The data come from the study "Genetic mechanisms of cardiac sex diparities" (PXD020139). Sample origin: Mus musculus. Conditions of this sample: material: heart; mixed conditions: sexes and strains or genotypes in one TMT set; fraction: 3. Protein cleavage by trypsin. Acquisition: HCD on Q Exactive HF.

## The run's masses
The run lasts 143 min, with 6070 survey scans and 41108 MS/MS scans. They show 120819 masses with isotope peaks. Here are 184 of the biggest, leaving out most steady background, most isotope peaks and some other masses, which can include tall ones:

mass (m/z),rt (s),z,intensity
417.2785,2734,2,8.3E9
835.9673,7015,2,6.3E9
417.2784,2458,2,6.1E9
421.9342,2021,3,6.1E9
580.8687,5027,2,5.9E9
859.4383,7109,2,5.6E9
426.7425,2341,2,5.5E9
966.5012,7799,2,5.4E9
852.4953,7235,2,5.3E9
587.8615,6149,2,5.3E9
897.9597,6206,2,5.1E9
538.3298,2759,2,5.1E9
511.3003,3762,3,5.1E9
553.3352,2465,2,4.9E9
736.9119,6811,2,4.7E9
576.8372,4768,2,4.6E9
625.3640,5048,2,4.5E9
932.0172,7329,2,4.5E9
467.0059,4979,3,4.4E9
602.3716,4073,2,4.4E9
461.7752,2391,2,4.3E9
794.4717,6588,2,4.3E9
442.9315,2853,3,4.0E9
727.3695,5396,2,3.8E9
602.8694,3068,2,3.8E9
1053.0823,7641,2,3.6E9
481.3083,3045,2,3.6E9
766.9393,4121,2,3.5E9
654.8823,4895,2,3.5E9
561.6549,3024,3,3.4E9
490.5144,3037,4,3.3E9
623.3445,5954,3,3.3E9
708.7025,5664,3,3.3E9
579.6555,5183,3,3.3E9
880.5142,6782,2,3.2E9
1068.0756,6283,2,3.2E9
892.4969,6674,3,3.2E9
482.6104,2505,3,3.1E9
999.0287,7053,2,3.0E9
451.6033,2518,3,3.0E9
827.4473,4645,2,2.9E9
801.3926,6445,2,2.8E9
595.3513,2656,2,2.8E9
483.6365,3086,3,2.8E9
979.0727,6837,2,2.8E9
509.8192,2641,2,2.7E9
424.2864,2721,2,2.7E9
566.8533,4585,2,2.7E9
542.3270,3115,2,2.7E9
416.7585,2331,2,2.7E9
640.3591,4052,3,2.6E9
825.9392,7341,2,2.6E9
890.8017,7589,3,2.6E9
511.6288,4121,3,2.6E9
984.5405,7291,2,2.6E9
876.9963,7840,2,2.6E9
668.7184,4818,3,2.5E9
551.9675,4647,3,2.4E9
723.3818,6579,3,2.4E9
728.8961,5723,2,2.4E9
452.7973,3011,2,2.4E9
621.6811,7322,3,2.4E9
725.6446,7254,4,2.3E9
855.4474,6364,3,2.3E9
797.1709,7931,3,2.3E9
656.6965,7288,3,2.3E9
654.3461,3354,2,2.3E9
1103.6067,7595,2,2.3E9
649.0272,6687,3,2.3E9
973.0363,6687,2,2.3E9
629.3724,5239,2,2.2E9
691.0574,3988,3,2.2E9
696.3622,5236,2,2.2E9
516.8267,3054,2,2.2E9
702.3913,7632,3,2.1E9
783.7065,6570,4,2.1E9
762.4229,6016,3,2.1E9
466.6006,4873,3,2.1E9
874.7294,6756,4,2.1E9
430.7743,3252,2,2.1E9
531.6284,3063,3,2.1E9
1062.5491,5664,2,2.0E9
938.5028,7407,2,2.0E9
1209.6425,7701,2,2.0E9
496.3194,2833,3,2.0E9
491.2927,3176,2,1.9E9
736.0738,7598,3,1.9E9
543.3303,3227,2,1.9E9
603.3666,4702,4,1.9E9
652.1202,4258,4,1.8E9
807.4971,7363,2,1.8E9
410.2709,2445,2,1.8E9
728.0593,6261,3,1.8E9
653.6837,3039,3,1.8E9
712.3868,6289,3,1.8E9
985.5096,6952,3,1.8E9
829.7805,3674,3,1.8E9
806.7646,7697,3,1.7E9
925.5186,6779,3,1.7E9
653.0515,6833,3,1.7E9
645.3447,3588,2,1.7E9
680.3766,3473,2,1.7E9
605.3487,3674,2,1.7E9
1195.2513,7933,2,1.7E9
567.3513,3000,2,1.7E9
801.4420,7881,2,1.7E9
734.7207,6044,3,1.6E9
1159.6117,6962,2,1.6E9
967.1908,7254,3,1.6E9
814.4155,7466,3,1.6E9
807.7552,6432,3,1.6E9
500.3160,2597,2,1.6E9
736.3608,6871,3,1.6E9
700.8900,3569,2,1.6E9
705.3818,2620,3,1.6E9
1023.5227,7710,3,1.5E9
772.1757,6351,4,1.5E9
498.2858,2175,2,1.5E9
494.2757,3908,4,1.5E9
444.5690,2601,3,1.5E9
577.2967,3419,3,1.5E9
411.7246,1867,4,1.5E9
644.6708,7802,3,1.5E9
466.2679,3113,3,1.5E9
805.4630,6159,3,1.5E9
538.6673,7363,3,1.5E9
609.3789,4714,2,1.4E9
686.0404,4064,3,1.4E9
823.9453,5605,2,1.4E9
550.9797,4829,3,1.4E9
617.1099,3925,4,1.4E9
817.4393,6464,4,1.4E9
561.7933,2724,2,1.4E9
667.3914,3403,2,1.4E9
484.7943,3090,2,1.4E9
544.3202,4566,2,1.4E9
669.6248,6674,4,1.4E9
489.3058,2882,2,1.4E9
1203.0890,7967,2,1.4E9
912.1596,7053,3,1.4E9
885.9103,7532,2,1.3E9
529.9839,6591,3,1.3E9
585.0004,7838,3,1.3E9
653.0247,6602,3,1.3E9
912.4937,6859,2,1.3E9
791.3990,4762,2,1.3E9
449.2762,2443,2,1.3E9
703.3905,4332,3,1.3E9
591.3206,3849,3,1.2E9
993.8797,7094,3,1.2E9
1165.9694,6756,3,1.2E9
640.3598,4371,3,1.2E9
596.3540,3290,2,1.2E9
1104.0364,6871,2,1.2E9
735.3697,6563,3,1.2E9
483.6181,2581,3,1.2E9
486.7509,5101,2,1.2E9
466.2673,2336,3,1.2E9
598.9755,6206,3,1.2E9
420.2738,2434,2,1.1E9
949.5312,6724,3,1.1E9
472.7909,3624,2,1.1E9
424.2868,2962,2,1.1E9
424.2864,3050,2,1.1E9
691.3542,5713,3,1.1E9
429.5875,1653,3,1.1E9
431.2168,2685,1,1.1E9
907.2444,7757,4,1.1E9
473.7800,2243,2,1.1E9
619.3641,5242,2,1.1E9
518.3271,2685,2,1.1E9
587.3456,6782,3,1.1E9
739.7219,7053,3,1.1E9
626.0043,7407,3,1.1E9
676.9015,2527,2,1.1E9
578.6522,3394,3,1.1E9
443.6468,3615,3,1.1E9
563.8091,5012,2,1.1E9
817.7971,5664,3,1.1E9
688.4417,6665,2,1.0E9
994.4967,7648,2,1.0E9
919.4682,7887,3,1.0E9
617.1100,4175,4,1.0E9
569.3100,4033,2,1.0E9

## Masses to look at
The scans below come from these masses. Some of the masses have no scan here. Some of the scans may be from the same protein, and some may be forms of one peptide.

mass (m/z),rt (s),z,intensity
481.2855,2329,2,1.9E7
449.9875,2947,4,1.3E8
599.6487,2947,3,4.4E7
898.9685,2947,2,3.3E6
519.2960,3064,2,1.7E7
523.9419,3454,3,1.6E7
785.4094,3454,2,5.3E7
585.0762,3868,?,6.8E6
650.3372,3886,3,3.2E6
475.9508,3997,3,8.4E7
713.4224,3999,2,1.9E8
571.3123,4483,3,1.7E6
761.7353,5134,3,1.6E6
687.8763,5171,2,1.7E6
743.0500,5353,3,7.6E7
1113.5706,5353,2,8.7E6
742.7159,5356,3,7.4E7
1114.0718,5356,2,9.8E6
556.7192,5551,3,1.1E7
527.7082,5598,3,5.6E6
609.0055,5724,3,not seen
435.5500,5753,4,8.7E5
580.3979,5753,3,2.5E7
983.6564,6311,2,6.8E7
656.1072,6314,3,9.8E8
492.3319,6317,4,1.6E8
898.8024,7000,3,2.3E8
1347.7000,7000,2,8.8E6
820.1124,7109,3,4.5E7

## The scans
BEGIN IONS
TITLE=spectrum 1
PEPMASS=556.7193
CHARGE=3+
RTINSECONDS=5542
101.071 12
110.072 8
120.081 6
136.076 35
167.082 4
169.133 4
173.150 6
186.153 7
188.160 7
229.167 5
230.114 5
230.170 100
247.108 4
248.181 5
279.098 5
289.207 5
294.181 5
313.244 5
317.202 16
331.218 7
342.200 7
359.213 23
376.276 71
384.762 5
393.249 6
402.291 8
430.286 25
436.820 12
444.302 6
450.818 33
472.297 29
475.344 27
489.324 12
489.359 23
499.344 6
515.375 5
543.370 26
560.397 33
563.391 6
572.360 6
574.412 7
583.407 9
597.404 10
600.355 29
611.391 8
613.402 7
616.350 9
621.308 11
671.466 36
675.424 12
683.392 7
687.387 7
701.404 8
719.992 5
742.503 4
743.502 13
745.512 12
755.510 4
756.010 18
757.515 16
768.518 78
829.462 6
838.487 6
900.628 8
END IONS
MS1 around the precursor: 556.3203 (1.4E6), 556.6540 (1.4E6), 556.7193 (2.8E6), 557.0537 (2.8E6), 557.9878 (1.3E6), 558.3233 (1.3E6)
Peak annotations:
376.28 → y1 +K[TMT6plex]
475.34 → y2 +V
574.41 → y3 +V
671.47 → y4 +P
768.52 → y5 +P
384.76 → y5 2+
563.39 → y6 2+ +K[TMT6plex]
317.20 → b1 +[TMT6plex]-S
430.29 → b2 +L
543.37 → b3 +L
900.63 → b4 +K[TMT6plex]
450.82 → b4 2+
499.34 → b5 2+ +P
597.40 → b7 2+ +PV
289.21 → a1
402.29 → a2
515.38 → a3
294.18 → internal PPV
393.25 → internal PPVV
230.17 → tag ion
Likeliest peptide: [TMT6plex]-SLLK[TMT6plex]PPVVK[TMT6plex] (99%)
Protein: Myosin-binding protein C, cardiac-type (Mybpc3, O70468)

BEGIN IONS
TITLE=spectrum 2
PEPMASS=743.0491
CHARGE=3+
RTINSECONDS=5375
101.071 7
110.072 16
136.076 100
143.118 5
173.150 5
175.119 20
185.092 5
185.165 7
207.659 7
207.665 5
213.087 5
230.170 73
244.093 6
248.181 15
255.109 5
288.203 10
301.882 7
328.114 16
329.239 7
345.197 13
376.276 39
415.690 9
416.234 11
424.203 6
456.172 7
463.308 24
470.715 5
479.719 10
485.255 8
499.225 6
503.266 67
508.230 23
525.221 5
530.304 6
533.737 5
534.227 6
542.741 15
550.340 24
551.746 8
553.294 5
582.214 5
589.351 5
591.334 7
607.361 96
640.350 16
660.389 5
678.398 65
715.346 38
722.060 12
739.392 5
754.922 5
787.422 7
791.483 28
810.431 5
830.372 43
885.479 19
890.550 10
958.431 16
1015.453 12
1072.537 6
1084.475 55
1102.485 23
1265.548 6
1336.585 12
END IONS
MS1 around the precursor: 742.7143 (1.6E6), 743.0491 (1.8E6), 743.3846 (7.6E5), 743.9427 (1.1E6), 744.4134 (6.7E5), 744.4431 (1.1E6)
Peak annotations:
376.28 → y1 +K[TMT6plex]
463.31 → y2 +S
550.34 → y3 +S
607.36 → y4 +G
678.40 → y5 +A
791.48 → y6 +I
890.55 → y7 +V
345.20 → b1 +[TMT6plex]-D
416.23 → b2 +A
503.27 → b3 +S
715.35 → b5 +PD
830.37 → b6 +D
958.43 → b7 +Q
1015.45 → b8 +G
1102.49 → b9 +S
1265.55 → b10 +Y
1336.59 → b11 +A
589.35 → y4-H2O
660.39 → y5-H2O
485.26 → b3-H2O
1084.48 → b9-H2O
185.09 → internal SP
213.09 → internal PD
244.09 → internal DQ
328.11 → internal PDD
456.17 → internal PDDQ
101.07 → immonium Q
136.08 → immonium Y
230.17 → tag ion
Likeliest peptide: [TMT6plex]-DASPDDQGSYAVIAGSSK[TMT6plex] via the M+1 peak (99%)
Protein: Myosin-binding protein C, cardiac-type (Mybpc3, O70468)

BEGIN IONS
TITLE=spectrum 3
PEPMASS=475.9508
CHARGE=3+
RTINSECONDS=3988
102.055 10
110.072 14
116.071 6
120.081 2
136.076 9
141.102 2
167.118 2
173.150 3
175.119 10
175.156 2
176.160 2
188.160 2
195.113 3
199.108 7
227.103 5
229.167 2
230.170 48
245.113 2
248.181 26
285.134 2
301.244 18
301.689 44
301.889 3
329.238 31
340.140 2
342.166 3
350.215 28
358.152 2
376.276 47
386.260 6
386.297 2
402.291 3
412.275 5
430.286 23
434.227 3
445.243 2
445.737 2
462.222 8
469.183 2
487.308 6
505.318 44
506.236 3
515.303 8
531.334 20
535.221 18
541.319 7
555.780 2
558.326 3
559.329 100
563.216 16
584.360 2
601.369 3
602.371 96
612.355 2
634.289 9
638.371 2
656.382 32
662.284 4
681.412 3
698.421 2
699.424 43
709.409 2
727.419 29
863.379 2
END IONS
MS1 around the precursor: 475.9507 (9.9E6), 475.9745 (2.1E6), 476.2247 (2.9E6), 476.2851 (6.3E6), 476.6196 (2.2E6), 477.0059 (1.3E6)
Peak annotations:
376.28 → y1 +K[TMT6plex]
505.32 → y2 +E
602.37 → y3 +P
301.69 → y3 2+
699.42 → y4 +P
350.22 → y4 2+
329.24 → b1 +[TMT6plex]-V
430.29 → b2 +T
559.33 → b3 +E
656.38 → b4 +P
727.42 → b5 +A
487.31 → y2-H2O
584.36 → y3-H2O
681.41 → y4-H2O
412.28 → b2-H2O
541.32 → b3-H2O
638.37 → b4-H2O
709.41 → b5-H2O
301.24 → a1
402.29 → a2
531.33 → a3
167.12 → internal PP-CO
195.11 → internal PP
199.11 → internal EP-CO
227.10 → internal EP
102.06 → immonium E
230.17 → tag ion
Likeliest peptide: [TMT6plex]-VTEPAPPEK[TMT6plex] (99%)
Protein: Myosin-binding protein C, cardiac-type (Mybpc3, O70468)

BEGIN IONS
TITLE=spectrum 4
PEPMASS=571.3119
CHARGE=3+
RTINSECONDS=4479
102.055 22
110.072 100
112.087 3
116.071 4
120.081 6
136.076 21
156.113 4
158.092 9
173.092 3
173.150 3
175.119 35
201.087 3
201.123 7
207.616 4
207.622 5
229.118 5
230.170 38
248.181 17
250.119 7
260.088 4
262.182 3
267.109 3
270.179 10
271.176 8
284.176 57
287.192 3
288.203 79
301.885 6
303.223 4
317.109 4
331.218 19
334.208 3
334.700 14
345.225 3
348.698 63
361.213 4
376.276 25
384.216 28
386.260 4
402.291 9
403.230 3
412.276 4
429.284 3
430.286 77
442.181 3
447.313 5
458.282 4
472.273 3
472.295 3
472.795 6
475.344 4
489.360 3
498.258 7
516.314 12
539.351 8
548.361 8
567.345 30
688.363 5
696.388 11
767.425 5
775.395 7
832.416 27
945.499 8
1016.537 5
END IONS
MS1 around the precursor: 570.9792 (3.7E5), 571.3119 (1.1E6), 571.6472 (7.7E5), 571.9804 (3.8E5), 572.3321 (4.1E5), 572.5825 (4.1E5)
Peak annotations:
175.12 → y1 +R
288.20 → y2 +L
403.23 → y3 +D
516.31 → y4 +L
688.36 → y6 +GD
775.40 → y7 +S
832.42 → y8 +G
945.50 → y9 +I
1016.54 → y10 +A
331.22 → b1 +[TMT6plex]-T
430.29 → b2 +V
567.35 → b3 +H
284.18 → b3 2+
696.39 → b4 +E
348.70 → b4 2+
767.43 → b5 +A
384.22 → b5 2+
158.09 → y1-NH3
271.18 → y2-NH3
412.28 → b2-H2O
303.22 → a1
402.29 → a2
539.35 → a3
173.09 → internal EA-CO
201.09 → internal EA
201.12 → internal DL-CO
229.12 → internal DL
260.09 → internal SGD
267.11 → internal HE
317.11 → internal GSGD
102.06 → immonium E
110.07 → immonium H
112.09 → immonium R-NH3
230.17 → tag ion
Likeliest peptide: [TMT6plex]-TVHEAIGSGDLDLR (99%)
Protein: Myosin-binding protein C, cardiac-type (Mybpc3, O70468)

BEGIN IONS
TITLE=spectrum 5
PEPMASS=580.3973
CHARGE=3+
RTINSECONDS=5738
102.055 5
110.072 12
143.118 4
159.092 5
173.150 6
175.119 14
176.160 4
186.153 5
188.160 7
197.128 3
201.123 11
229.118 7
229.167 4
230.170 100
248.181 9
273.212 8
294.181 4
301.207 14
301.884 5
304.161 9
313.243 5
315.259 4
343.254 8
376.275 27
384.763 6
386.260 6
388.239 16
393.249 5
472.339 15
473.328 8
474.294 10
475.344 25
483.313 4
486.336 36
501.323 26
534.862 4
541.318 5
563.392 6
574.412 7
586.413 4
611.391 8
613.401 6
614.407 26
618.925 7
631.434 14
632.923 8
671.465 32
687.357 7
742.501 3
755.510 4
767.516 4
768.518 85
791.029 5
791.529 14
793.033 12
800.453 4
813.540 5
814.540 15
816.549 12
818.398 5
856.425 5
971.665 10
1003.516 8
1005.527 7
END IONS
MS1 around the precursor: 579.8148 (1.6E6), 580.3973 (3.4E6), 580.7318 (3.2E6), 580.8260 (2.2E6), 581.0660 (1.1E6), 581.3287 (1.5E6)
Relative to scan 1, this peptide measures about 71.03 Da heavier. Recurring here: scan 1's y1, y2, y3, y4, y5, y5 2+ and y6 2+. Moved by the same mass, divided by the ion's charge: scan 1's b1 to 388.24 (b2 here), b2 to 501.32 (b3 here), b3 to 614.41 (b4 here), b4 to 971.67 (b5 here), b4 2+ to 486.34 (b5 2+ here).
Peak annotations:
376.28 → y1 +K[TMT6plex]
475.34 → y2 +V
574.41 → y3 +V
671.47 → y4 +P
768.52 → y5 +P
384.76 → y5 2+
563.39 → y6 2+ +K[TMT6plex]
301.21 → b1 +[TMT6plex]-A
388.24 → b2 +S
501.32 → b3 +L
614.41 → b4 +L
971.67 → b5 +K[TMT6plex]
486.34 → b5 2+
534.86 → b6 2+ +P
632.92 → b8 2+ +PV
483.31 → b3-H2O
273.21 → a1
473.33 → a3
586.41 → a4
197.13 → internal PV
201.12 → internal SL
294.18 → internal PPV
393.25 → internal PPVV
230.17 → tag ion
Likeliest peptide: [TMT6plex]-ASLLK[TMT6plex]PPVVK[TMT6plex] (99%)
Protein: Myosin-binding protein C, cardiac-type (Mybpc3, O70468)

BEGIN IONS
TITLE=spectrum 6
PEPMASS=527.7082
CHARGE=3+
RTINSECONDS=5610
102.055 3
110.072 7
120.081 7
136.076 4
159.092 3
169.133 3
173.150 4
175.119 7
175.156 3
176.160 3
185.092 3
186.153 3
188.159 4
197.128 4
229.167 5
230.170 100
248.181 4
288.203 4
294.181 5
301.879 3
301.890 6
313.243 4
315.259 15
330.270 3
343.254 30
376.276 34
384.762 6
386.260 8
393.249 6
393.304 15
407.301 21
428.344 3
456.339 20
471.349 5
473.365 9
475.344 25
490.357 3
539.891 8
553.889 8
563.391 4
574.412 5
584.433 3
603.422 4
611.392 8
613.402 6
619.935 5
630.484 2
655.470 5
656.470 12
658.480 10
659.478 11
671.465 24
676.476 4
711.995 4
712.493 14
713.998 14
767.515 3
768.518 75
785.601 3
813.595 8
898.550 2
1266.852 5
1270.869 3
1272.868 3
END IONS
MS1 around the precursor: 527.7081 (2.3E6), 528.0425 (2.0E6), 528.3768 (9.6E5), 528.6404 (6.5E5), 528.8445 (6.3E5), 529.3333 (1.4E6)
Against scan 1, this peptide measures about 87.03 Da lighter. Recurring here: that scan's y1, y2, y3, y4, y5, y5 2+ and y6 2+. Shifted by that mass, divided by the ion's charge: scan 1's b2 to 343.25 (b1 here), b3 to 456.34 (b2 here), b4 to 813.60 (b3 here), b4 2+ to 407.30 (b3 2+ here), b7 2+ to 553.89 (b6 2+ here).
Peak annotations:
376.28 → y1 +K[TMT6plex]
475.34 → y2 +V
574.41 → y3 +V
671.47 → y4 +P
768.52 → y5 +P
384.76 → y5 2+
563.39 → y6 2+ +K[TMT6plex]
619.94 → y7 2+ +L
343.25 → b1 +[TMT6plex]-L
456.34 → b2 +L
813.60 → b3 +K[TMT6plex]
407.30 → b3 2+
553.89 → b6 2+ +PPV
603.42 → b7 2+ +V
315.26 → a1
428.34 → a2
785.60 → a3
169.13 → internal PV-CO
197.13 → internal PV
294.18 → internal PPV
393.25 → internal PPVV
471.35 → internal LK[TMT6plex]
230.17 → tag ion
Likeliest peptide: [TMT6plex]-LLK[TMT6plex]PPVVK[TMT6plex] (99%)
Protein: Myosin-binding protein C, cardiac-type (Mybpc3, O70468)

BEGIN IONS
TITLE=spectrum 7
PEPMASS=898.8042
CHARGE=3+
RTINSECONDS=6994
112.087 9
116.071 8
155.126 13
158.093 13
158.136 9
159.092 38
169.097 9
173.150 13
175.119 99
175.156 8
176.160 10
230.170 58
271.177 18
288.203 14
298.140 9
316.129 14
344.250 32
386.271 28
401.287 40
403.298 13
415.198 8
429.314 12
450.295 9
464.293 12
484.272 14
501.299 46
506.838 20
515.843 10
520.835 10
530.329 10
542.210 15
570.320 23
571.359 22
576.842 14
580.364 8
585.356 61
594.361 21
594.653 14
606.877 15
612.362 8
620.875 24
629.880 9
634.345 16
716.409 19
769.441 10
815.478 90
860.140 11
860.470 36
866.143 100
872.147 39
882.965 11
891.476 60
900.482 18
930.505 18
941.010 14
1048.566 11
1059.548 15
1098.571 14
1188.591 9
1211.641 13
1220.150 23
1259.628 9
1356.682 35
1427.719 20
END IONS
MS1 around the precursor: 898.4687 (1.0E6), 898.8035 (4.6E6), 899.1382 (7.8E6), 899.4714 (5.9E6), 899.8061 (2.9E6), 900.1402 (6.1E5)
Peak annotations:
175.12 → y1 +R
288.20 → y2 +L
401.29 → y3 +I
530.33 → y4 +E
716.41 → y5 +W
815.48 → y6 +V
930.51 → y7 +D
1059.55 → y8 +E
1188.59 → y9 +E
1259.63 → y10 +A
1356.68 → y11 +P
1427.72 → y12 +A
386.27 → b1 +[TMT6plex]-R
501.30 → b2 +D
634.35 → b6 2+
158.09 → y1-NH3
271.18 → y2-NH3
1048.57 → y16-H3PO4 2+
484.27 → b2-NH3
570.32 → b3-H3PO4
464.29 → b4-H3PO4 2+
520.84 → b5-H3PO4 2+
585.36 → b6-H3PO4 2+
620.88 → b7-H3PO4 2+
769.44 → b10-H3PO4 2+
891.48 → b12-H3PO4 2+
941.01 → b13-H3PO4 2+
1098.57 → b15-H3PO4 2+
866.14 → precursor-H3PO4 3+
169.10 → internal AP
298.14 → internal EAP
316.13 → internal WE
415.20 → internal VWE
542.21 → internal PAEED
112.09 → immonium R-NH3
159.09 → immonium W
230.17 → tag ion
Likeliest peptide: [TMT6plex]-RDS[Phospho]K[TMT6plex]LEAPAEEDVWEILR (99%)
Protein: Myosin-binding protein C, cardiac-type (Mybpc3, O70468)

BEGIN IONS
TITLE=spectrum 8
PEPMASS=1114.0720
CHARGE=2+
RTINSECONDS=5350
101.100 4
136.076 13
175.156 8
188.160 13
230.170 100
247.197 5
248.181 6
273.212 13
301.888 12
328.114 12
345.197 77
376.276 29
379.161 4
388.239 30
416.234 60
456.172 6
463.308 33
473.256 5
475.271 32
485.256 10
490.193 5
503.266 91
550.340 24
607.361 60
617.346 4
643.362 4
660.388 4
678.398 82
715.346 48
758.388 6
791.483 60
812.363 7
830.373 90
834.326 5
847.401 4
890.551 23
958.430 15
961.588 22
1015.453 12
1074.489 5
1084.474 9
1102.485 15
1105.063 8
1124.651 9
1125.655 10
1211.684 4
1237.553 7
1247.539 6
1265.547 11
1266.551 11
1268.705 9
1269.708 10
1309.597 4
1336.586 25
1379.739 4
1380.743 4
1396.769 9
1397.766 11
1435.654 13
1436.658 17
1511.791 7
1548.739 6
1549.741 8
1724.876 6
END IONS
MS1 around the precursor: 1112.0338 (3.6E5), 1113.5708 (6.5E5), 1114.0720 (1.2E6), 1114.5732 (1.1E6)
Peak annotations:
376.28 → y1 +K[TMT6plex]
463.31 → y2 +S
550.34 → y3 +S
607.36 → y4 +G
678.40 → y5 +A
791.48 → y6 +I
890.55 → y7 +V
961.59 → y8 +A
1124.65 → y9 +Y
1211.68 → y10 +S
1268.71 → y11 +G
1396.77 → y12 +Q
1511.79 → y13 +D
345.20 → b1 +[TMT6plex]-D
416.23 → b2 +A
503.27 → b3 +S
715.35 → b5 +PD
830.37 → b6 +D
958.43 → b7 +Q
1015.45 → b8 +G
1102.49 → b9 +S
1265.55 → b10 +Y
1336.59 → b11 +A
1435.65 → b12 +V
1548.74 → b13 +I
660.39 → y5-H2O
1379.74 → y12-NH3
485.26 → b3-H2O
812.36 → b6-H2O
1084.47 → b9-H2O
1247.54 → b10-H2O
388.24 → a2
475.27 → a3
1074.49 → a9
1237.55 → a10
1105.06 → precursor-NH3 2+
328.11 → internal PDD
379.16 → internal GSYA
456.17 → internal PDDQ
136.08 → immonium Y
230.17 → tag ion
1125.66 → y9 isotope
1266.55 → b10 isotope
1269.71 → y11 isotope
1380.74 → y12-NH3 isotope
1397.77 → y12 isotope
1436.66 → b12 isotope
1549.74 → b13 isotope
Likeliest peptide: [TMT6plex]-DASPDDQGSYAVIAGSSK[TMT6plex] via the M+1 peak (99%)
Protein: Myosin-binding protein C, cardiac-type (Mybpc3, O70468)

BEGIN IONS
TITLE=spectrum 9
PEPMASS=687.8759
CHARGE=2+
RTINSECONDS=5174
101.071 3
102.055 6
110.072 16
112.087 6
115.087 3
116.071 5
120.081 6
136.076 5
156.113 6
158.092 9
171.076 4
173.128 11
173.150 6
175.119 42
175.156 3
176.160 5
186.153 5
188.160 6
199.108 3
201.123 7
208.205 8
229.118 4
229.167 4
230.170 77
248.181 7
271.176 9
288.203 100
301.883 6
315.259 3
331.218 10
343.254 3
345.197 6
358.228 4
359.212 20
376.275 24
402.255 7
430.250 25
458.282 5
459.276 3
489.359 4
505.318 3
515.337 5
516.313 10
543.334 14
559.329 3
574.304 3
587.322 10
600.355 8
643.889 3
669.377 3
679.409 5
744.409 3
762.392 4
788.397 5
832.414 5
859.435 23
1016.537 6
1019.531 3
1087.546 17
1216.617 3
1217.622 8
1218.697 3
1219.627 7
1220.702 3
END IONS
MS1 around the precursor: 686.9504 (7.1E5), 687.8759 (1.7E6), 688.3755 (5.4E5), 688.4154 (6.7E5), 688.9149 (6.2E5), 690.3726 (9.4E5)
Compared with scan 4, this peptide measures about 337.18 Da lighter. Recurring here: scan 4's y1, y2, y4, y8 and y10. Shifted by that mass: scan 4's b4 to 359.21 (b1 here), b5 to 430.25 (b2 here).
Peak annotations:
175.12 → y1 +R
288.20 → y2 +L
516.31 → y4 +LD
832.41 → y8
1016.54 → y10 +AI
359.21 → b1 +[TMT6plex]-E
430.25 → b2 +A
543.33 → b3 +I
600.36 → b4 +G
744.41 → b6 +SG
859.44 → b7 +D
1087.55 → b9 +LD
158.09 → y1-NH3
271.18 → y2-NH3
669.38 → b5-H2O
331.22 → a1
402.26 → a2
515.34 → a3
201.12 → internal DL-CO
229.12 → internal DL
102.06 → immonium E
112.09 → immonium R-NH3
230.17 → tag ion
Likeliest peptide: [TMT6plex]-EAIGSGDLDLR (99%)
Protein: Myosin-binding protein C, cardiac-type (Mybpc3, O70468)

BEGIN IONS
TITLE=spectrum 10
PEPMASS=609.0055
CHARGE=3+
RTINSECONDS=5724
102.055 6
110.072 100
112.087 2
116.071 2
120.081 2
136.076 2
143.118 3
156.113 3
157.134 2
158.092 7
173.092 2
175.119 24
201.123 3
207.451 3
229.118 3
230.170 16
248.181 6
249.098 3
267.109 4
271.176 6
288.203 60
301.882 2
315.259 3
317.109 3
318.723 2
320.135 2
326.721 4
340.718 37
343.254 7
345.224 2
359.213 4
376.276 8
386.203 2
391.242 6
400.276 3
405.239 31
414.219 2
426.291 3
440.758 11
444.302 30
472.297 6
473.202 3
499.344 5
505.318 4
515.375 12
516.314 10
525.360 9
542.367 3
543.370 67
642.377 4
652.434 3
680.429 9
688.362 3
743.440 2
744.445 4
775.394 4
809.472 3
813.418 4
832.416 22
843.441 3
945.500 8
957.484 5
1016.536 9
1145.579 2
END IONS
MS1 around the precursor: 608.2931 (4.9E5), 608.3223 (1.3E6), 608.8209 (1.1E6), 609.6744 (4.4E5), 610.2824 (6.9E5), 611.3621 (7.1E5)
Compared with scan 4, this peptide measures about 113.08 Da heavier. Recurring here: scan 4's y1, y2, y4, y6, y7, y8, y9 and y10. Moved by the same mass, divided by the ion's charge: that scan's b1 to 444.30 (b2 here), b2 to 543.37 (b3 here), b3 to 680.43 (b4 here), b3 2+ to 340.72 (b4 2+ here), b4 to 809.47 (b5 here).
Peak annotations:
175.12 → y1 +R
288.20 → y2 +L
516.31 → y4 +LD
688.36 → y6 +GD
775.39 → y7 +S
832.42 → y8 +G
945.50 → y9 +I
1016.54 → y10 +A
1145.58 → y11 +E
343.25 → b1 +[TMT6plex]-L
444.30 → b2 +T
543.37 → b3 +V
680.43 → b4 +H
340.72 → b4 2+
809.47 → b5 +E
405.24 → b5 2+
440.76 → b6 2+ +A
158.09 → y1-NH3
271.18 → y2-NH3
386.20 → y3-NH3
426.29 → b2-H2O
525.36 → b3-H2O
315.26 → a1
515.38 → a3
652.43 → a4
201.12 → internal TV
229.12 → internal DL
249.10 → internal HE-H2O
267.11 → internal HE
317.11 → internal GSGD
102.06 → immonium E
110.07 → immonium H
112.09 → immonium R-NH3
230.17 → tag ion
Likeliest peptide: [TMT6plex]-LTVHEAIGSGDLDLR (99%)
Protein: Myosin-binding protein C, cardiac-type (Mybpc3, O70468)

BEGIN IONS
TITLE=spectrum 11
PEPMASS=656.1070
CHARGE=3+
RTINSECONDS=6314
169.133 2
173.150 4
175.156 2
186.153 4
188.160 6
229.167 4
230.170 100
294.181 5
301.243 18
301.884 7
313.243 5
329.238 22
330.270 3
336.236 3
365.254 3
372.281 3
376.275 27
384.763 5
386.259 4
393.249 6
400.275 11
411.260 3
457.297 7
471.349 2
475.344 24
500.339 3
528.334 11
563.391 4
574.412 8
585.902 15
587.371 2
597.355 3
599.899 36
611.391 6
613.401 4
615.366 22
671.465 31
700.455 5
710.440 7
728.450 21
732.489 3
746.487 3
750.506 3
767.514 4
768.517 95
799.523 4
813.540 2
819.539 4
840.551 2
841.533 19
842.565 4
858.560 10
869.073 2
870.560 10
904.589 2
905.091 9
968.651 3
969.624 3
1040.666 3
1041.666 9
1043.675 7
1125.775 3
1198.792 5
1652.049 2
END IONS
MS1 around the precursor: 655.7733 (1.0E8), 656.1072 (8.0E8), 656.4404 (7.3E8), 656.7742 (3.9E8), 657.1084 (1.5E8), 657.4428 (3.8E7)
Compared with scan 5, this peptide measures about 227.13 Da heavier. Recurring here: that scan's y1, y2, y3, y4, y5, y5 2+ and y6 2+. Shifted by that mass: that scan's b1 to 528.33 (b4 here), b2 to 615.37 (b5 here), b3 to 728.45 (b6 here), b4 to 841.53 (b7 here), b5 to 1198.79 (b8 here).
Peak annotations:
376.28 → y1 +K[TMT6plex]
475.34 → y2 +V
574.41 → y3 +V
671.47 → y4 +P
336.24 → y4 2+
768.52 → y5 +P
384.76 → y5 2+
1125.78 → y6 +K[TMT6plex]
563.39 → y6 2+
819.54 → y12 2+
329.24 → b1 +[TMT6plex]-V
400.28 → b2 +A
457.30 → b3 +G
528.33 → b4 +A
615.37 → b5 +S
728.45 → b6 +L
841.53 → b7 +L
1198.79 → b8 +K[TMT6plex]
599.90 → b8 2+
746.49 → b11 2+ +PPV
597.36 → b5-H2O
710.44 → b6-H2O
301.24 → a1
372.28 → a2
500.34 → a4
587.37 → a5
700.46 → a6
813.54 → a7
294.18 → internal PPV
393.25 → internal PPVV
471.35 → internal LK[TMT6plex]
230.17 → tag ion
Likeliest peptide: [TMT6plex]-VAGASLLK[TMT6plex]PPVVK[TMT6plex] (99%)
Protein: Myosin-binding protein C, cardiac-type (Mybpc3, O70468)

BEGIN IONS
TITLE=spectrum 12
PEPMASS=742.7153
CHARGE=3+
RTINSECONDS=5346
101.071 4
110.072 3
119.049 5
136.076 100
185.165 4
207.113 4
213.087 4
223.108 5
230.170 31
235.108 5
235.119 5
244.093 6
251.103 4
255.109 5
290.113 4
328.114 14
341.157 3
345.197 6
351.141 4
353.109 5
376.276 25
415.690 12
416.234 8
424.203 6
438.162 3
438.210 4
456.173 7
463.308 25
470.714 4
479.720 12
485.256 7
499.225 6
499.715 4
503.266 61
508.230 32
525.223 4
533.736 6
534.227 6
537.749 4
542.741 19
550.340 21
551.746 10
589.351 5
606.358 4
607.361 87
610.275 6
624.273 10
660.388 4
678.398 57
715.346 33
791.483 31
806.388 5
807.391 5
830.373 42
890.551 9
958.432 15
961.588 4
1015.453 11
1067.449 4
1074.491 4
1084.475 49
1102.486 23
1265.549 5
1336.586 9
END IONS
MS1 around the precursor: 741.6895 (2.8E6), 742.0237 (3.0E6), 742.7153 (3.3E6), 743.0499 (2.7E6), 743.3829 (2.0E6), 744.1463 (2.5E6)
Peak annotations:
376.28 → y1 +K[TMT6plex]
463.31 → y2 +S
550.34 → y3 +S
607.36 → y4 +G
678.40 → y5 +A
791.48 → y6 +I
890.55 → y7 +V
961.59 → y8 +A
345.20 → b1 +[TMT6plex]-D
416.23 → b2 +A
503.27 → b3 +S
715.35 → b5 +PD
830.37 → b6 +D
958.43 → b7 +Q
1015.45 → b8 +G
1102.49 → b9 +S
1265.55 → b10 +Y
1336.59 → b11 +A
589.35 → y4-H2O
660.39 → y5-H2O
485.26 → b3-H2O
1084.48 → b9-H2O
1074.49 → a9
207.11 → internal YA-CO
213.09 → internal PD
223.11 → internal SY-CO
235.11 → internal YA
244.09 → internal DQ
251.10 → internal SY
328.11 → internal PDD
456.17 → internal PDDQ
101.07 → immonium Q
136.08 → immonium Y
230.17 → tag ion
Likeliest peptide: [TMT6plex]-DASPDDQGSYAVIAGSSK[TMT6plex] (99%)
Protein: Myosin-binding protein C, cardiac-type (Mybpc3, O70468)

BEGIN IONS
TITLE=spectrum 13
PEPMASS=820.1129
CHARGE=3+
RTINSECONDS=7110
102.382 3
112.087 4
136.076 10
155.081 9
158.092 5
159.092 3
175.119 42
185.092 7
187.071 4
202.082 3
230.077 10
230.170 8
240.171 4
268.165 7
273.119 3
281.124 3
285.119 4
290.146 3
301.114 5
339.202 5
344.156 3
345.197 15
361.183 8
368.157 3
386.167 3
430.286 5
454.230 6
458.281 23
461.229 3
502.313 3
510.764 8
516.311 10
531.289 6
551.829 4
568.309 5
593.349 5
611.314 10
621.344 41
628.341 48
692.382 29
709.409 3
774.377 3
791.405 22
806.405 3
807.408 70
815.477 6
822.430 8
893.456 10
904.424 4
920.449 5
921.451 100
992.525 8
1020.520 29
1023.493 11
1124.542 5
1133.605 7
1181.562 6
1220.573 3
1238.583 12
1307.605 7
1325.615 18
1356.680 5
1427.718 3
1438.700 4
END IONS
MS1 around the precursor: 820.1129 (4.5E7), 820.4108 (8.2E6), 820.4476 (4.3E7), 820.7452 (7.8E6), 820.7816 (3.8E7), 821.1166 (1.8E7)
Against scan 7, the neutral mass is about 236.07 Da lighter. Recurring here: that scan's y1, y6, y11 and y12. Shifted by that mass, divided by the ion's charge: scan 7's b6 2+ to 516.31 (b5 2+ here).
Peak annotations:
175.12 → y1 +R
815.48 → y6
1356.68 → y11
1427.72 → y12 +A
345.20 → b1 +[TMT6plex]-D
516.31 → b5 2+
551.83 → b6 2+ +A
822.43 → b11 2+
158.09 → y1-NH3
1020.52 → b14-H2O 2+
1133.61 → b16-H2O 2+
112.09 → immonium R-NH3
159.09 → immonium W
230.17 → tag ion
Likeliest peptide: [TMT6plex]-DSK[TMT6plex]LEAPAEEDVWEILR (90%)
Protein: Myosin-binding protein C, cardiac-type (Mybpc3, O70468)

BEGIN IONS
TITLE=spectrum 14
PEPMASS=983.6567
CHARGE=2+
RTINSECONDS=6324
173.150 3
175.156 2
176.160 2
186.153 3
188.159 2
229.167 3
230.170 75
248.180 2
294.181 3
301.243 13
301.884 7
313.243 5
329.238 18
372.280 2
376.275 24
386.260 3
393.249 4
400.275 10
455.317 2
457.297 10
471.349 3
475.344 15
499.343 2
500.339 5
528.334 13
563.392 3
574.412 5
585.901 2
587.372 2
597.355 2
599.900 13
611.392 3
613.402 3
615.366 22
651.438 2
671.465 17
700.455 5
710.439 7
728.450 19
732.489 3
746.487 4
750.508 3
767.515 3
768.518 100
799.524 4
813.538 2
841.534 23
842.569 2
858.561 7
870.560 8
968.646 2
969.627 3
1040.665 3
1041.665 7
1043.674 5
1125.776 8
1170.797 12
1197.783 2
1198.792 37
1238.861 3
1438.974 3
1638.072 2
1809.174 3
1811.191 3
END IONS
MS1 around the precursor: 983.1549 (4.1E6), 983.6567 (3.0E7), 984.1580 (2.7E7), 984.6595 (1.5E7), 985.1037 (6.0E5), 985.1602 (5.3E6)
The same neutral mass as scan 11, in a different charge state and at about the same time. Recurring here: scan 11's b11 2+, y1, y2, y3, y4, y5, y6 and y6 2+.
Peak annotations:
376.28 → y1 +K[TMT6plex]
475.34 → y2 +V
574.41 → y3 +V
671.47 → y4 +P
768.52 → y5 +P
1125.78 → y6 +K[TMT6plex]
563.39 → y6 2+
1238.86 → y7 +L
1438.97 → y9 +SL
1638.07 → y12 +AGA
329.24 → b1 +[TMT6plex]-V
400.28 → b2 +A
457.30 → b3 +G
528.33 → b4 +A
615.37 → b5 +S
728.45 → b6 +L
841.53 → b7 +L
1198.79 → b8 +K[TMT6plex]
599.90 → b8 2+
746.49 → b11 2+ +PPV
597.36 → b5-H2O
710.44 → b6-H2O
301.24 → a1
372.28 → a2
500.34 → a4
587.37 → a5
700.46 → a6
813.54 → a7
1170.80 → a8
294.18 → internal PPV
393.25 → internal PPVV
455.32 → internal K[TMT6plex]P
471.35 → internal LK[TMT6plex]
651.44 → internal K[TMT6plex]PPV
230.17 → tag ion
Likeliest peptide: [TMT6plex]-VAGASLLK[TMT6plex]PPVVK[TMT6plex] (99%)
Protein: Myosin-binding protein C, cardiac-type (Mybpc3, O70468)

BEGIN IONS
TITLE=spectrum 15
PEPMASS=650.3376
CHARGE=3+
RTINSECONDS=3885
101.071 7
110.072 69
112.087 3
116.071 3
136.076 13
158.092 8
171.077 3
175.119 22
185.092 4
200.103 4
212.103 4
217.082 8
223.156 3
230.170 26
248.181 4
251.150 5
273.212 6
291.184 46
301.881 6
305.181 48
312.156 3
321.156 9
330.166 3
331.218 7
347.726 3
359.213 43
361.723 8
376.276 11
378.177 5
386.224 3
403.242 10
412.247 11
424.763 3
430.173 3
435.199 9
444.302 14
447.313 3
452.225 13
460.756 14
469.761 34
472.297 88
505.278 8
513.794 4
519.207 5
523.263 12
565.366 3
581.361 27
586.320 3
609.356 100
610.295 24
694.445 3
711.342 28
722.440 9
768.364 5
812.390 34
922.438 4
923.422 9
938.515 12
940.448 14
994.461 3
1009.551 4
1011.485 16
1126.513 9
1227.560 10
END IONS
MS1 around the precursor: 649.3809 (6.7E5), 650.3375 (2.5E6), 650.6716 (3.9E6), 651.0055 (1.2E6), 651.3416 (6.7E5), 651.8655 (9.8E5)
Peak annotations:
175.12 → y1 +R
452.23 → y4 +GGY
523.26 → y5 +A
610.30 → y6 +S
711.34 → y7 +T
812.39 → y8 +T
940.45 → y9 +Q
1011.49 → y10 +A
1126.51 → y11 +D
1227.56 → y12 +T
359.21 → b1 +[TMT6plex]-E
472.30 → b2 +L
609.36 → b3 +H
305.18 → b3 2+
722.44 → b4 +I
361.72 → b4 2+
412.25 → b5 2+ +T
938.52 → b6 +D
469.76 → b6 2+
1009.55 → b7 +A
505.28 → b7 2+
158.09 → y1-NH3
321.16 → y2-NH3
378.18 → y3-NH3
435.20 → y4-NH3
922.44 → y9-H2O
923.42 → y9-NH3
994.46 → y10-NH3
403.24 → b5-H2O 2+
460.76 → b6-H2O 2+
331.22 → a1
444.30 → a2
581.36 → a3
694.45 → a4
200.10 → internal AQ
217.08 → internal TD
223.16 → internal LH-CO
251.15 → internal LH
312.16 → internal ITD-H2O
330.17 → internal ITD
101.07 → immonium Q
110.07 → immonium H
112.09 → immonium R-NH3
136.08 → immonium Y
230.17 → tag ion
Likeliest peptide: [TMT6plex]-ELHITDAQTTSAGGYR (99%)
Protein: Myosin-binding protein C, cardiac-type (Mybpc3, O70468)

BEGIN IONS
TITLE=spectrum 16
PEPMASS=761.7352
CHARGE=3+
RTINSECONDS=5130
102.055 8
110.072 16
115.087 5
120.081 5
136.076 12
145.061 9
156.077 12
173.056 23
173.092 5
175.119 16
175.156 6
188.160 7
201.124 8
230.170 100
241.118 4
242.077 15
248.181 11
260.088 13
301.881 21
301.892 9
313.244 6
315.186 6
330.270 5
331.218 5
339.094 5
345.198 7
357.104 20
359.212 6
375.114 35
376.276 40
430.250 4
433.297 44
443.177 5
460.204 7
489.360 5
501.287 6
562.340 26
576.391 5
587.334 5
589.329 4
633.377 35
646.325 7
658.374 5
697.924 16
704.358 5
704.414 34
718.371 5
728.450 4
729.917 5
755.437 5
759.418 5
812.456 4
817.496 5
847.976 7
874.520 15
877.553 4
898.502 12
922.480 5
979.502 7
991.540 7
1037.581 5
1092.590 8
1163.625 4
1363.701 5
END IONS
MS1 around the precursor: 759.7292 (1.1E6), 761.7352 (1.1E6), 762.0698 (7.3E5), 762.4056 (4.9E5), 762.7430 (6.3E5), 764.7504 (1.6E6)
Peak annotations:
376.28 → y1 +K[TMT6plex]
433.30 → y2 +G
562.34 → y3 +E
633.38 → y4 +A
704.41 → y5 +A
817.50 → y6 +L
874.52 → y7 +G
1037.58 → y8 +Y
697.92 → y9 2+ +K[TMT6plex]
755.44 → y10 2+ +D
812.46 → y11 2+ +N
847.98 → y12 2+ +A
898.50 → y13 2+ +T
173.06 → b2 +DG
260.09 → b3 +S
375.11 → b4 +D
242.08 → b3-H2O
357.10 → b4-H2O
145.06 → a2
173.09 → internal TA
587.33 → internal NDK[TMT6plex]
658.37 → internal ANDK[TMT6plex]
102.06 → immonium E
136.08 → immonium Y
230.17 → tag ion
Likeliest peptide: DGSDITANDK[TMT6plex]YGLAAEGK[TMT6plex] (99%)
Protein: Myosin-binding protein C, cardiac-type (Mybpc3, O70468)

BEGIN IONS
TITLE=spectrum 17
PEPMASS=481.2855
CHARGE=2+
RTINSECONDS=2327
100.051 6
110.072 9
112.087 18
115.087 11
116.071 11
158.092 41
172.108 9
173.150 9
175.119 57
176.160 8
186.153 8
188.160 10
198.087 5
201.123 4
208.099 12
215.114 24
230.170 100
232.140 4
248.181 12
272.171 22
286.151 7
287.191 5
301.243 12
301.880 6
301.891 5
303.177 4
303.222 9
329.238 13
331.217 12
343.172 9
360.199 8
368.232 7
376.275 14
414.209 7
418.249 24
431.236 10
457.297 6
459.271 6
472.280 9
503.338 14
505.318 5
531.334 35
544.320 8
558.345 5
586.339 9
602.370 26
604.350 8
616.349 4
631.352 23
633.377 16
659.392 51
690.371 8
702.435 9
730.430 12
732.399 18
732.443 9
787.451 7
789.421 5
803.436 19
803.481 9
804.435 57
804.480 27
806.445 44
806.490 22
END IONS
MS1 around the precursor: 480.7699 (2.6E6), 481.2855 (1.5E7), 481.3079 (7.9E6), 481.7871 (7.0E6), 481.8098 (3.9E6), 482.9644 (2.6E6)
Peak annotations:
175.12 → y1 +R
232.14 → y2 +G
303.18 → y3 +A
360.20 → y4 +G
431.24 → y5 +A
544.32 → y6 +L
631.35 → y7 +S
331.22 → b1 +[TMT6plex]-T
418.25 → b2 +S
531.33 → b3 +L
602.37 → b4 +A
659.39 → b5 +G
730.43 → b6 +A
787.45 → b7 +G
158.09 → y1-NH3
215.11 → y2-NH3
286.15 → y3-NH3
343.17 → y4-NH3
414.21 → y5-NH3
303.22 → a1
503.34 → a3
702.44 → a6
472.28 → precursor-H2O 2+
201.12 → internal SL
112.09 → immonium R-NH3
230.17 → tag ion
Likeliest peptide: [TMT6plex]-TSLAGAGR (99%)
Protein: Myosin-binding protein C, cardiac-type (Mybpc3, O70468)

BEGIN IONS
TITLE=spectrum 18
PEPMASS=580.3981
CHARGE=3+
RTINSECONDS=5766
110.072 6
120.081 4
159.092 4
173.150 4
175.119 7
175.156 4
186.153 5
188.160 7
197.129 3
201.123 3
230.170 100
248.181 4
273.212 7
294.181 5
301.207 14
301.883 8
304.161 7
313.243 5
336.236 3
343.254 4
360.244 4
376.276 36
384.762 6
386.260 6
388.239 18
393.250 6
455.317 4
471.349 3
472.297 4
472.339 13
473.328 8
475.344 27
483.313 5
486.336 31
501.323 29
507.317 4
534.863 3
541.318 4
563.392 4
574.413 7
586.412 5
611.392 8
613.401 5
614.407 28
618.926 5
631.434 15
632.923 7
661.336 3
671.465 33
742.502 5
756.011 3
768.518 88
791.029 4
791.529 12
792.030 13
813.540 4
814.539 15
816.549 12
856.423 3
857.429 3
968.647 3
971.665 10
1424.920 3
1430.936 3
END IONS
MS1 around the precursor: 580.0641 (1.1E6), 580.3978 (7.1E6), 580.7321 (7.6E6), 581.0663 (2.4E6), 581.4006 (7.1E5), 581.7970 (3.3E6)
Same precursor as scan 5 and at about the same time. Recurring here: that scan's b8 2+, y1, y2, y3, y4, y5, y5 2+ and y6 2+.
Peak annotations:
376.28 → y1 +K[TMT6plex]
475.34 → y2 +V
574.41 → y3 +V
671.47 → y4 +P
336.24 → y4 2+
768.52 → y5 +P
384.76 → y5 2+
563.39 → y6 2+ +K[TMT6plex]
301.21 → b1 +[TMT6plex]-A
388.24 → b2 +S
501.32 → b3 +L
614.41 → b4 +L
971.67 → b5 +K[TMT6plex]
486.34 → b5 2+
534.86 → b6 2+ +P
632.92 → b8 2+ +PV
483.31 → b3-H2O
273.21 → a1
360.24 → a2
473.33 → a3
586.41 → a4
197.13 → internal PV
201.12 → internal SL
294.18 → internal PPV
393.25 → internal PPVV
455.32 → internal K[TMT6plex]P
471.35 → internal LK[TMT6plex]
230.17 → tag ion
Likeliest peptide: [TMT6plex]-ASLLK[TMT6plex]PPVVK[TMT6plex] (99%)
Protein: Myosin-binding protein C, cardiac-type (Mybpc3, O70468)

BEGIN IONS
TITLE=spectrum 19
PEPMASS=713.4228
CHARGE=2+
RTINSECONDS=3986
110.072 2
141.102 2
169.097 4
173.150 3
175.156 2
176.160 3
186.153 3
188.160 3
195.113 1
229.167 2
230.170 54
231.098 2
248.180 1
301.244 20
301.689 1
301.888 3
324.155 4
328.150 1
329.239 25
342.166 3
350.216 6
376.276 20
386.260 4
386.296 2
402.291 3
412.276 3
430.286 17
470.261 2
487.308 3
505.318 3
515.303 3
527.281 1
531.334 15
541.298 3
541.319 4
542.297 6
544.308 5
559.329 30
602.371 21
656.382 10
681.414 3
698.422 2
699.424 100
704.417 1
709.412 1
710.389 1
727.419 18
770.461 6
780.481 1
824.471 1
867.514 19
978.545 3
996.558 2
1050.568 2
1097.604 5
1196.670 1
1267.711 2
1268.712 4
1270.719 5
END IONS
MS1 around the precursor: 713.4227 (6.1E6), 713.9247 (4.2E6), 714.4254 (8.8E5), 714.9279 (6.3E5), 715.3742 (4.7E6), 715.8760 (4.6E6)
The same neutral mass as scan 3, at another charge and at about the same time. Shared peaks include scan 3's b3, b4, b5, y1, y2, y3, y4 and y4 2+.
Peak annotations:
376.28 → y1 +K[TMT6plex]
505.32 → y2 +E
602.37 → y3 +P
699.42 → y4 +P
350.22 → y4 2+
770.46 → y5 +A
867.51 → y6 +P
996.56 → y7 +E
1097.60 → y8 +T
329.24 → b1 +[TMT6plex]-V
430.29 → b2 +T
559.33 → b3 +E
656.38 → b4 +P
727.42 → b5 +A
824.47 → b6 +P
1050.57 → b8 +PE
487.31 → y2-H2O
681.41 → y4-H2O
978.55 → y7-H2O
412.28 → b2-H2O
541.32 → b3-H2O
709.41 → b5-H2O
301.24 → a1
402.29 → a2
531.33 → a3
704.42 → precursor-H2O 2+
141.10 → internal PA-CO
169.10 → internal PA
195.11 → internal PP
231.10 → internal TE
324.16 → internal PPE
328.15 → internal TEP
230.17 → tag ion
Likeliest peptide: [TMT6plex]-VTEPAPPEK[TMT6plex] (99%)
Protein: Myosin-binding protein C, cardiac-type (Mybpc3, O70468)

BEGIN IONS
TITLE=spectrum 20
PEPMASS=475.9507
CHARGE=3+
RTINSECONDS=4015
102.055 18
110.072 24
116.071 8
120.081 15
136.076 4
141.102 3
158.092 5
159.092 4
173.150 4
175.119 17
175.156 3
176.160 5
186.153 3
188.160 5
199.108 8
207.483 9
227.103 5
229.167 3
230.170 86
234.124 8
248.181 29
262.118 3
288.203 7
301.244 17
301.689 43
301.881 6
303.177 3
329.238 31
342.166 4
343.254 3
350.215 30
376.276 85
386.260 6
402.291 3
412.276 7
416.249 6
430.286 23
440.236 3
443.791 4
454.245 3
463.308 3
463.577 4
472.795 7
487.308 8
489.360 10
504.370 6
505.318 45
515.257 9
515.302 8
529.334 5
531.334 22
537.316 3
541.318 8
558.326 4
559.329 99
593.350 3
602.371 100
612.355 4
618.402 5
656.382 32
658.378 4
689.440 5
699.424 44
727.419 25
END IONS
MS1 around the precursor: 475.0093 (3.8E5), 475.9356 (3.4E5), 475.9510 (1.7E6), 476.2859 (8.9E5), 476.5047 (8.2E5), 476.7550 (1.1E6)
The same precursor as scan 3 and at about the same time. Shared peaks include that scan's b4, b5, y1, y2, y3, y3 2+, y4 and y4 2+.
Peak annotations:
376.28 → y1 +K[TMT6plex]
505.32 → y2 +E
602.37 → y3 +P
301.69 → y3 2+
699.42 → y4 +P
350.22 → y4 2+
329.24 → b1 +[TMT6plex]-V
430.29 → b2 +T
559.33 → b3 +E
656.38 → b4 +P
727.42 → b5 +A
487.31 → y2-H2O
412.28 → b2-H2O
541.32 → b3-H2O
301.24 → a1
402.29 → a2
531.33 → a3
199.11 → internal EP-CO
227.10 → internal EP
102.06 → immonium E
230.17 → tag ion
Likeliest peptide: [TMT6plex]-VTEPAPPEK[TMT6plex] (99%)
Protein: Myosin-binding protein C, cardiac-type (Mybpc3, O70468)

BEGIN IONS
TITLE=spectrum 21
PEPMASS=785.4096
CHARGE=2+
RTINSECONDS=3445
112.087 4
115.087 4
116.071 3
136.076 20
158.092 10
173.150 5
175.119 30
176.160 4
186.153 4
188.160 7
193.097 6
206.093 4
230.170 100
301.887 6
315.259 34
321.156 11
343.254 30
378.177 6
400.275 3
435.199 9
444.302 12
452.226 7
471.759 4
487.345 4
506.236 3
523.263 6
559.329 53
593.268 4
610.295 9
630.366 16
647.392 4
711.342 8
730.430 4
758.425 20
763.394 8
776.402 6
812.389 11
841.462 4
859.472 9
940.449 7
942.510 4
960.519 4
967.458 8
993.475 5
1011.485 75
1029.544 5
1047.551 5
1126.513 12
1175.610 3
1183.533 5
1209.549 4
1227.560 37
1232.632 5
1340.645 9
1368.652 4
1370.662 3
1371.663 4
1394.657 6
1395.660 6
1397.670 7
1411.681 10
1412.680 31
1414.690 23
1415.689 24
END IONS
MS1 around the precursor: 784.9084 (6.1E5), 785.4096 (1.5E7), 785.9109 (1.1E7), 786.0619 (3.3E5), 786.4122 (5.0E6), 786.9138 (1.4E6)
Relative to scan 15, the neutral mass is about 379.19 Da lighter. Shared peaks include scan 15's y5, y6, y7, y8, y9, y10, y11 and y12. Shifted by that mass: that scan's b4 to 343.25 (b1 here), b6 to 559.33 (b3 here), b7 to 630.37 (b4 here).
Peak annotations:
175.12 → y1 +R
452.23 → y4 +GGY
523.26 → y5 +A
610.30 → y6 +S
711.34 → y7 +T
812.39 → y8 +T
940.45 → y9 +Q
1011.49 → y10 +A
1126.51 → y11 +D
1227.56 → y12 +T
343.25 → b1 +[TMT6plex]-I
444.30 → b2 +T
559.33 → b3 +D
630.37 → b4 +A
758.43 → b5 +Q
859.47 → b6 +T
960.52 → b7 +T
1047.55 → b8 +S
1175.61 → b10 +AG
1232.63 → b11 +G
158.09 → y1-NH3
321.16 → y2-NH3
378.18 → y3-NH3
435.20 → y4-NH3
506.24 → y5-NH3
593.27 → y6-NH3
993.48 → y10-H2O
1209.55 → y12-H2O
841.46 → b6-H2O
942.51 → b7-H2O
1029.54 → b8-H2O
315.26 → a1
730.43 → a5
776.40 → precursor-H2O 2+
112.09 → immonium R-NH3
136.08 → immonium Y
230.17 → tag ion
Likeliest peptide: [TMT6plex]-ITDAQTTSAGGYR (99%)
Protein: Myosin-binding protein C, cardiac-type (Mybpc3, O70468)

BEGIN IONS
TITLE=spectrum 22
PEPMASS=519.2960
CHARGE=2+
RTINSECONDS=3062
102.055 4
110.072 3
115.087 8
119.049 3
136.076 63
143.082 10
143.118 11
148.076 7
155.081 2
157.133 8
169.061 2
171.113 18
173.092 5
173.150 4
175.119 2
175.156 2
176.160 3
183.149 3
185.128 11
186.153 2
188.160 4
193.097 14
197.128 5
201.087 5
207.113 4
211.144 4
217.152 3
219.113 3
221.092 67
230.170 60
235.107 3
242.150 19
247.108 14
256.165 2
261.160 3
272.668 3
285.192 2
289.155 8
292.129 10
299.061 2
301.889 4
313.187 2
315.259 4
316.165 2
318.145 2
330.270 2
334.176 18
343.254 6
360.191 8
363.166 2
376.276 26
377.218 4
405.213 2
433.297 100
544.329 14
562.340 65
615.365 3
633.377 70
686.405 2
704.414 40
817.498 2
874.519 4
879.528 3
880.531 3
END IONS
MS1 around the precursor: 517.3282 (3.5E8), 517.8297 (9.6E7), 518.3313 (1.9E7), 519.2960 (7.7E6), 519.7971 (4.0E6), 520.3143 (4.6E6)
Against scan 16, the neutral mass is about 1245.61 Da lighter. Shared peaks include scan 16's y1, y2, y3, y4, y5, y6 and y7.
Peak annotations:
376.28 → y1 +K[TMT6plex]
433.30 → y2 +G
562.34 → y3 +E
633.38 → y4 +A
704.41 → y5 +A
817.50 → y6 +L
874.52 → y7 +G
221.09 → b2 +YG
334.18 → b3 +L
405.21 → b4 +A
544.33 → y3-H2O
615.37 → y4-H2O
686.41 → y5-H2O
316.17 → b3-H2O
193.10 → a2
377.22 → a4
115.09 → internal AA-CO
143.08 → internal AA
143.12 → internal GL-CO
157.13 → internal LA-CO
171.11 → internal GL
173.09 → internal AE-CO
185.13 → internal LA
201.09 → internal AE
242.15 → internal GLA
256.17 → internal LAA
313.19 → internal GLAA
102.06 → immonium E
136.08 → immonium Y
230.17 → tag ion
Likeliest peptide: YGLAAEGK[TMT6plex] (99%)
Protein: Myosin-binding protein C, cardiac-type (Mybpc3, O70468)

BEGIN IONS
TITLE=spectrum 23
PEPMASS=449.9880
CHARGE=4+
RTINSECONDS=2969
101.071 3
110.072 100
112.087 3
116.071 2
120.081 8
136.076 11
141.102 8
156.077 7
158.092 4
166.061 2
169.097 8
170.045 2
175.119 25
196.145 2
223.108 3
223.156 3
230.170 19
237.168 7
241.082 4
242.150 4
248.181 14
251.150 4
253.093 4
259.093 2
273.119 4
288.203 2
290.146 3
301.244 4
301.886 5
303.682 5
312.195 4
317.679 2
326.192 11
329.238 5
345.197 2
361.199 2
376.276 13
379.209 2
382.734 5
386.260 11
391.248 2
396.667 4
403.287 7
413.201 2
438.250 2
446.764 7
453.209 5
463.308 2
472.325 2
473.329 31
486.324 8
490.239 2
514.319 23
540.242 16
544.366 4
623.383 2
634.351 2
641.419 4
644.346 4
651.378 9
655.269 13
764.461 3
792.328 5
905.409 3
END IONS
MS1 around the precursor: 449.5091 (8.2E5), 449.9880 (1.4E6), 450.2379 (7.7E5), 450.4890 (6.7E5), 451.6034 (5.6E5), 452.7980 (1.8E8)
Peak annotations:
175.12 → y1 +R
290.15 → y2 +D
453.21 → y3 +Y
540.24 → y4 +S
655.27 → y5 +D
792.33 → y6 +H
396.67 → y6 2+
905.41 → y7 +L
490.24 → y12 3+
329.24 → b1 +[TMT6plex]-V
386.26 → b2 +G
514.32 → b3 +Q
651.38 → b4 +H
326.19 → b4 2+
764.46 → b5 +L
382.73 → b5 2+
446.76 → b6 2+ +Q
158.09 → y1-NH3
273.12 → y2-NH3
634.35 → b4-NH3
317.68 → b4-NH3 2+
438.25 → b6-NH3 2+
301.24 → a1
486.32 → a3
623.38 → a4
223.16 → internal HL-CO
242.15 → internal LQ
251.15 → internal HL
253.09 → internal HD
379.21 → internal QHL
101.07 → immonium Q
110.07 → immonium H
112.09 → immonium R-NH3
136.08 → immonium Y
230.17 → tag ion
Likeliest peptide: [TMT6plex]-VGQHLQLHDSYDR (99%)
Protein: Myosin-binding protein C, cardiac-type (Mybpc3, O70468)

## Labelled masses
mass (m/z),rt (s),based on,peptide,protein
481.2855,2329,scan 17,[TMT6plex]-TSLAGAGR,Mybpc3
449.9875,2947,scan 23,[TMT6plex]-VGQHLQLHDSYDR,Mybpc3
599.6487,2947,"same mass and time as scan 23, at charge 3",[TMT6plex]-VGQHLQLHDSYDR,Mybpc3
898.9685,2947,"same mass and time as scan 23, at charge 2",[TMT6plex]-VGQHLQLHDSYDR,Mybpc3
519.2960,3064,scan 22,YGLAAEGK[TMT6plex],Mybpc3
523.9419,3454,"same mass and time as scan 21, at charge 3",[TMT6plex]-ITDAQTTSAGGYR,Mybpc3
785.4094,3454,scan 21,[TMT6plex]-ITDAQTTSAGGYR,Mybpc3
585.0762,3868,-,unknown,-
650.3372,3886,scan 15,[TMT6plex]-ELHITDAQTTSAGGYR,Mybpc3
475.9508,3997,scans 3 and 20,[TMT6plex]-VTEPAPPEK[TMT6plex],Mybpc3
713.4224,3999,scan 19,[TMT6plex]-VTEPAPPEK[TMT6plex],Mybpc3
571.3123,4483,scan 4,[TMT6plex]-TVHEAIGSGDLDLR,Mybpc3
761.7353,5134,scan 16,DGSDITANDK[TMT6plex]YGLAAEGK[TMT6plex],Mybpc3
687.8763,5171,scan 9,[TMT6plex]-EAIGSGDLDLR,Mybpc3
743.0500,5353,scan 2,[TMT6plex]-DASPDDQGSYAVIAGSSK[TMT6plex] via the M+1 peak,Mybpc3
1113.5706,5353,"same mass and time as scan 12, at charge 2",[TMT6plex]-DASPDDQGSYAVIAGSSK[TMT6plex],Mybpc3
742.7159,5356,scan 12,[TMT6plex]-DASPDDQGSYAVIAGSSK[TMT6plex],Mybpc3
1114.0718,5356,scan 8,[TMT6plex]-DASPDDQGSYAVIAGSSK[TMT6plex] via the M+1 peak,Mybpc3
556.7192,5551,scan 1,[TMT6plex]-SLLK[TMT6plex]PPVVK[TMT6plex],Mybpc3
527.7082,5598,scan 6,[TMT6plex]-LLK[TMT6plex]PPVVK[TMT6plex],Mybpc3
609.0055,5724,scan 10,[TMT6plex]-LTVHEAIGSGDLDLR,Mybpc3
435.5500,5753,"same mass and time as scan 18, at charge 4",[TMT6plex]-ASLLK[TMT6plex]PPVVK[TMT6plex],Mybpc3
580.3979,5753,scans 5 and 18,[TMT6plex]-ASLLK[TMT6plex]PPVVK[TMT6plex],Mybpc3
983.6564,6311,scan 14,[TMT6plex]-VAGASLLK[TMT6plex]PPVVK[TMT6plex],Mybpc3
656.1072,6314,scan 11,[TMT6plex]-VAGASLLK[TMT6plex]PPVVK[TMT6plex],Mybpc3
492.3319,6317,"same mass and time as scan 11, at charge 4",[TMT6plex]-VAGASLLK[TMT6plex]PPVVK[TMT6plex],Mybpc3
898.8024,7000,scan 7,[TMT6plex]-RDS[Phospho]K[TMT6plex]LEAPAEEDVWEILR,Mybpc3
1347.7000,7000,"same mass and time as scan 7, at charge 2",[TMT6plex]-RDS[Phospho]K[TMT6plex]LEAPAEEDVWEILR,Mybpc3
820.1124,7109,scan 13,[TMT6plex]-DSK[TMT6plex]LEAPAEEDVWEILR,Mybpc3

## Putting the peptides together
- Scans 1, 2, 3, 4, 5, 6, 7, 8, 9, 10, 11, 12, 13, 14, 15, 16, 17, 18, 19, 20, 21, 22 and 23: 17 peptides of Myosin-binding protein C, cardiac-type (Mybpc3, O70468). These scans cover residues 45-62, 70-87, 94-102, 176-188, 201-213, 221-236, 252-266, 272-279 and 305-322 of its 1270 residues.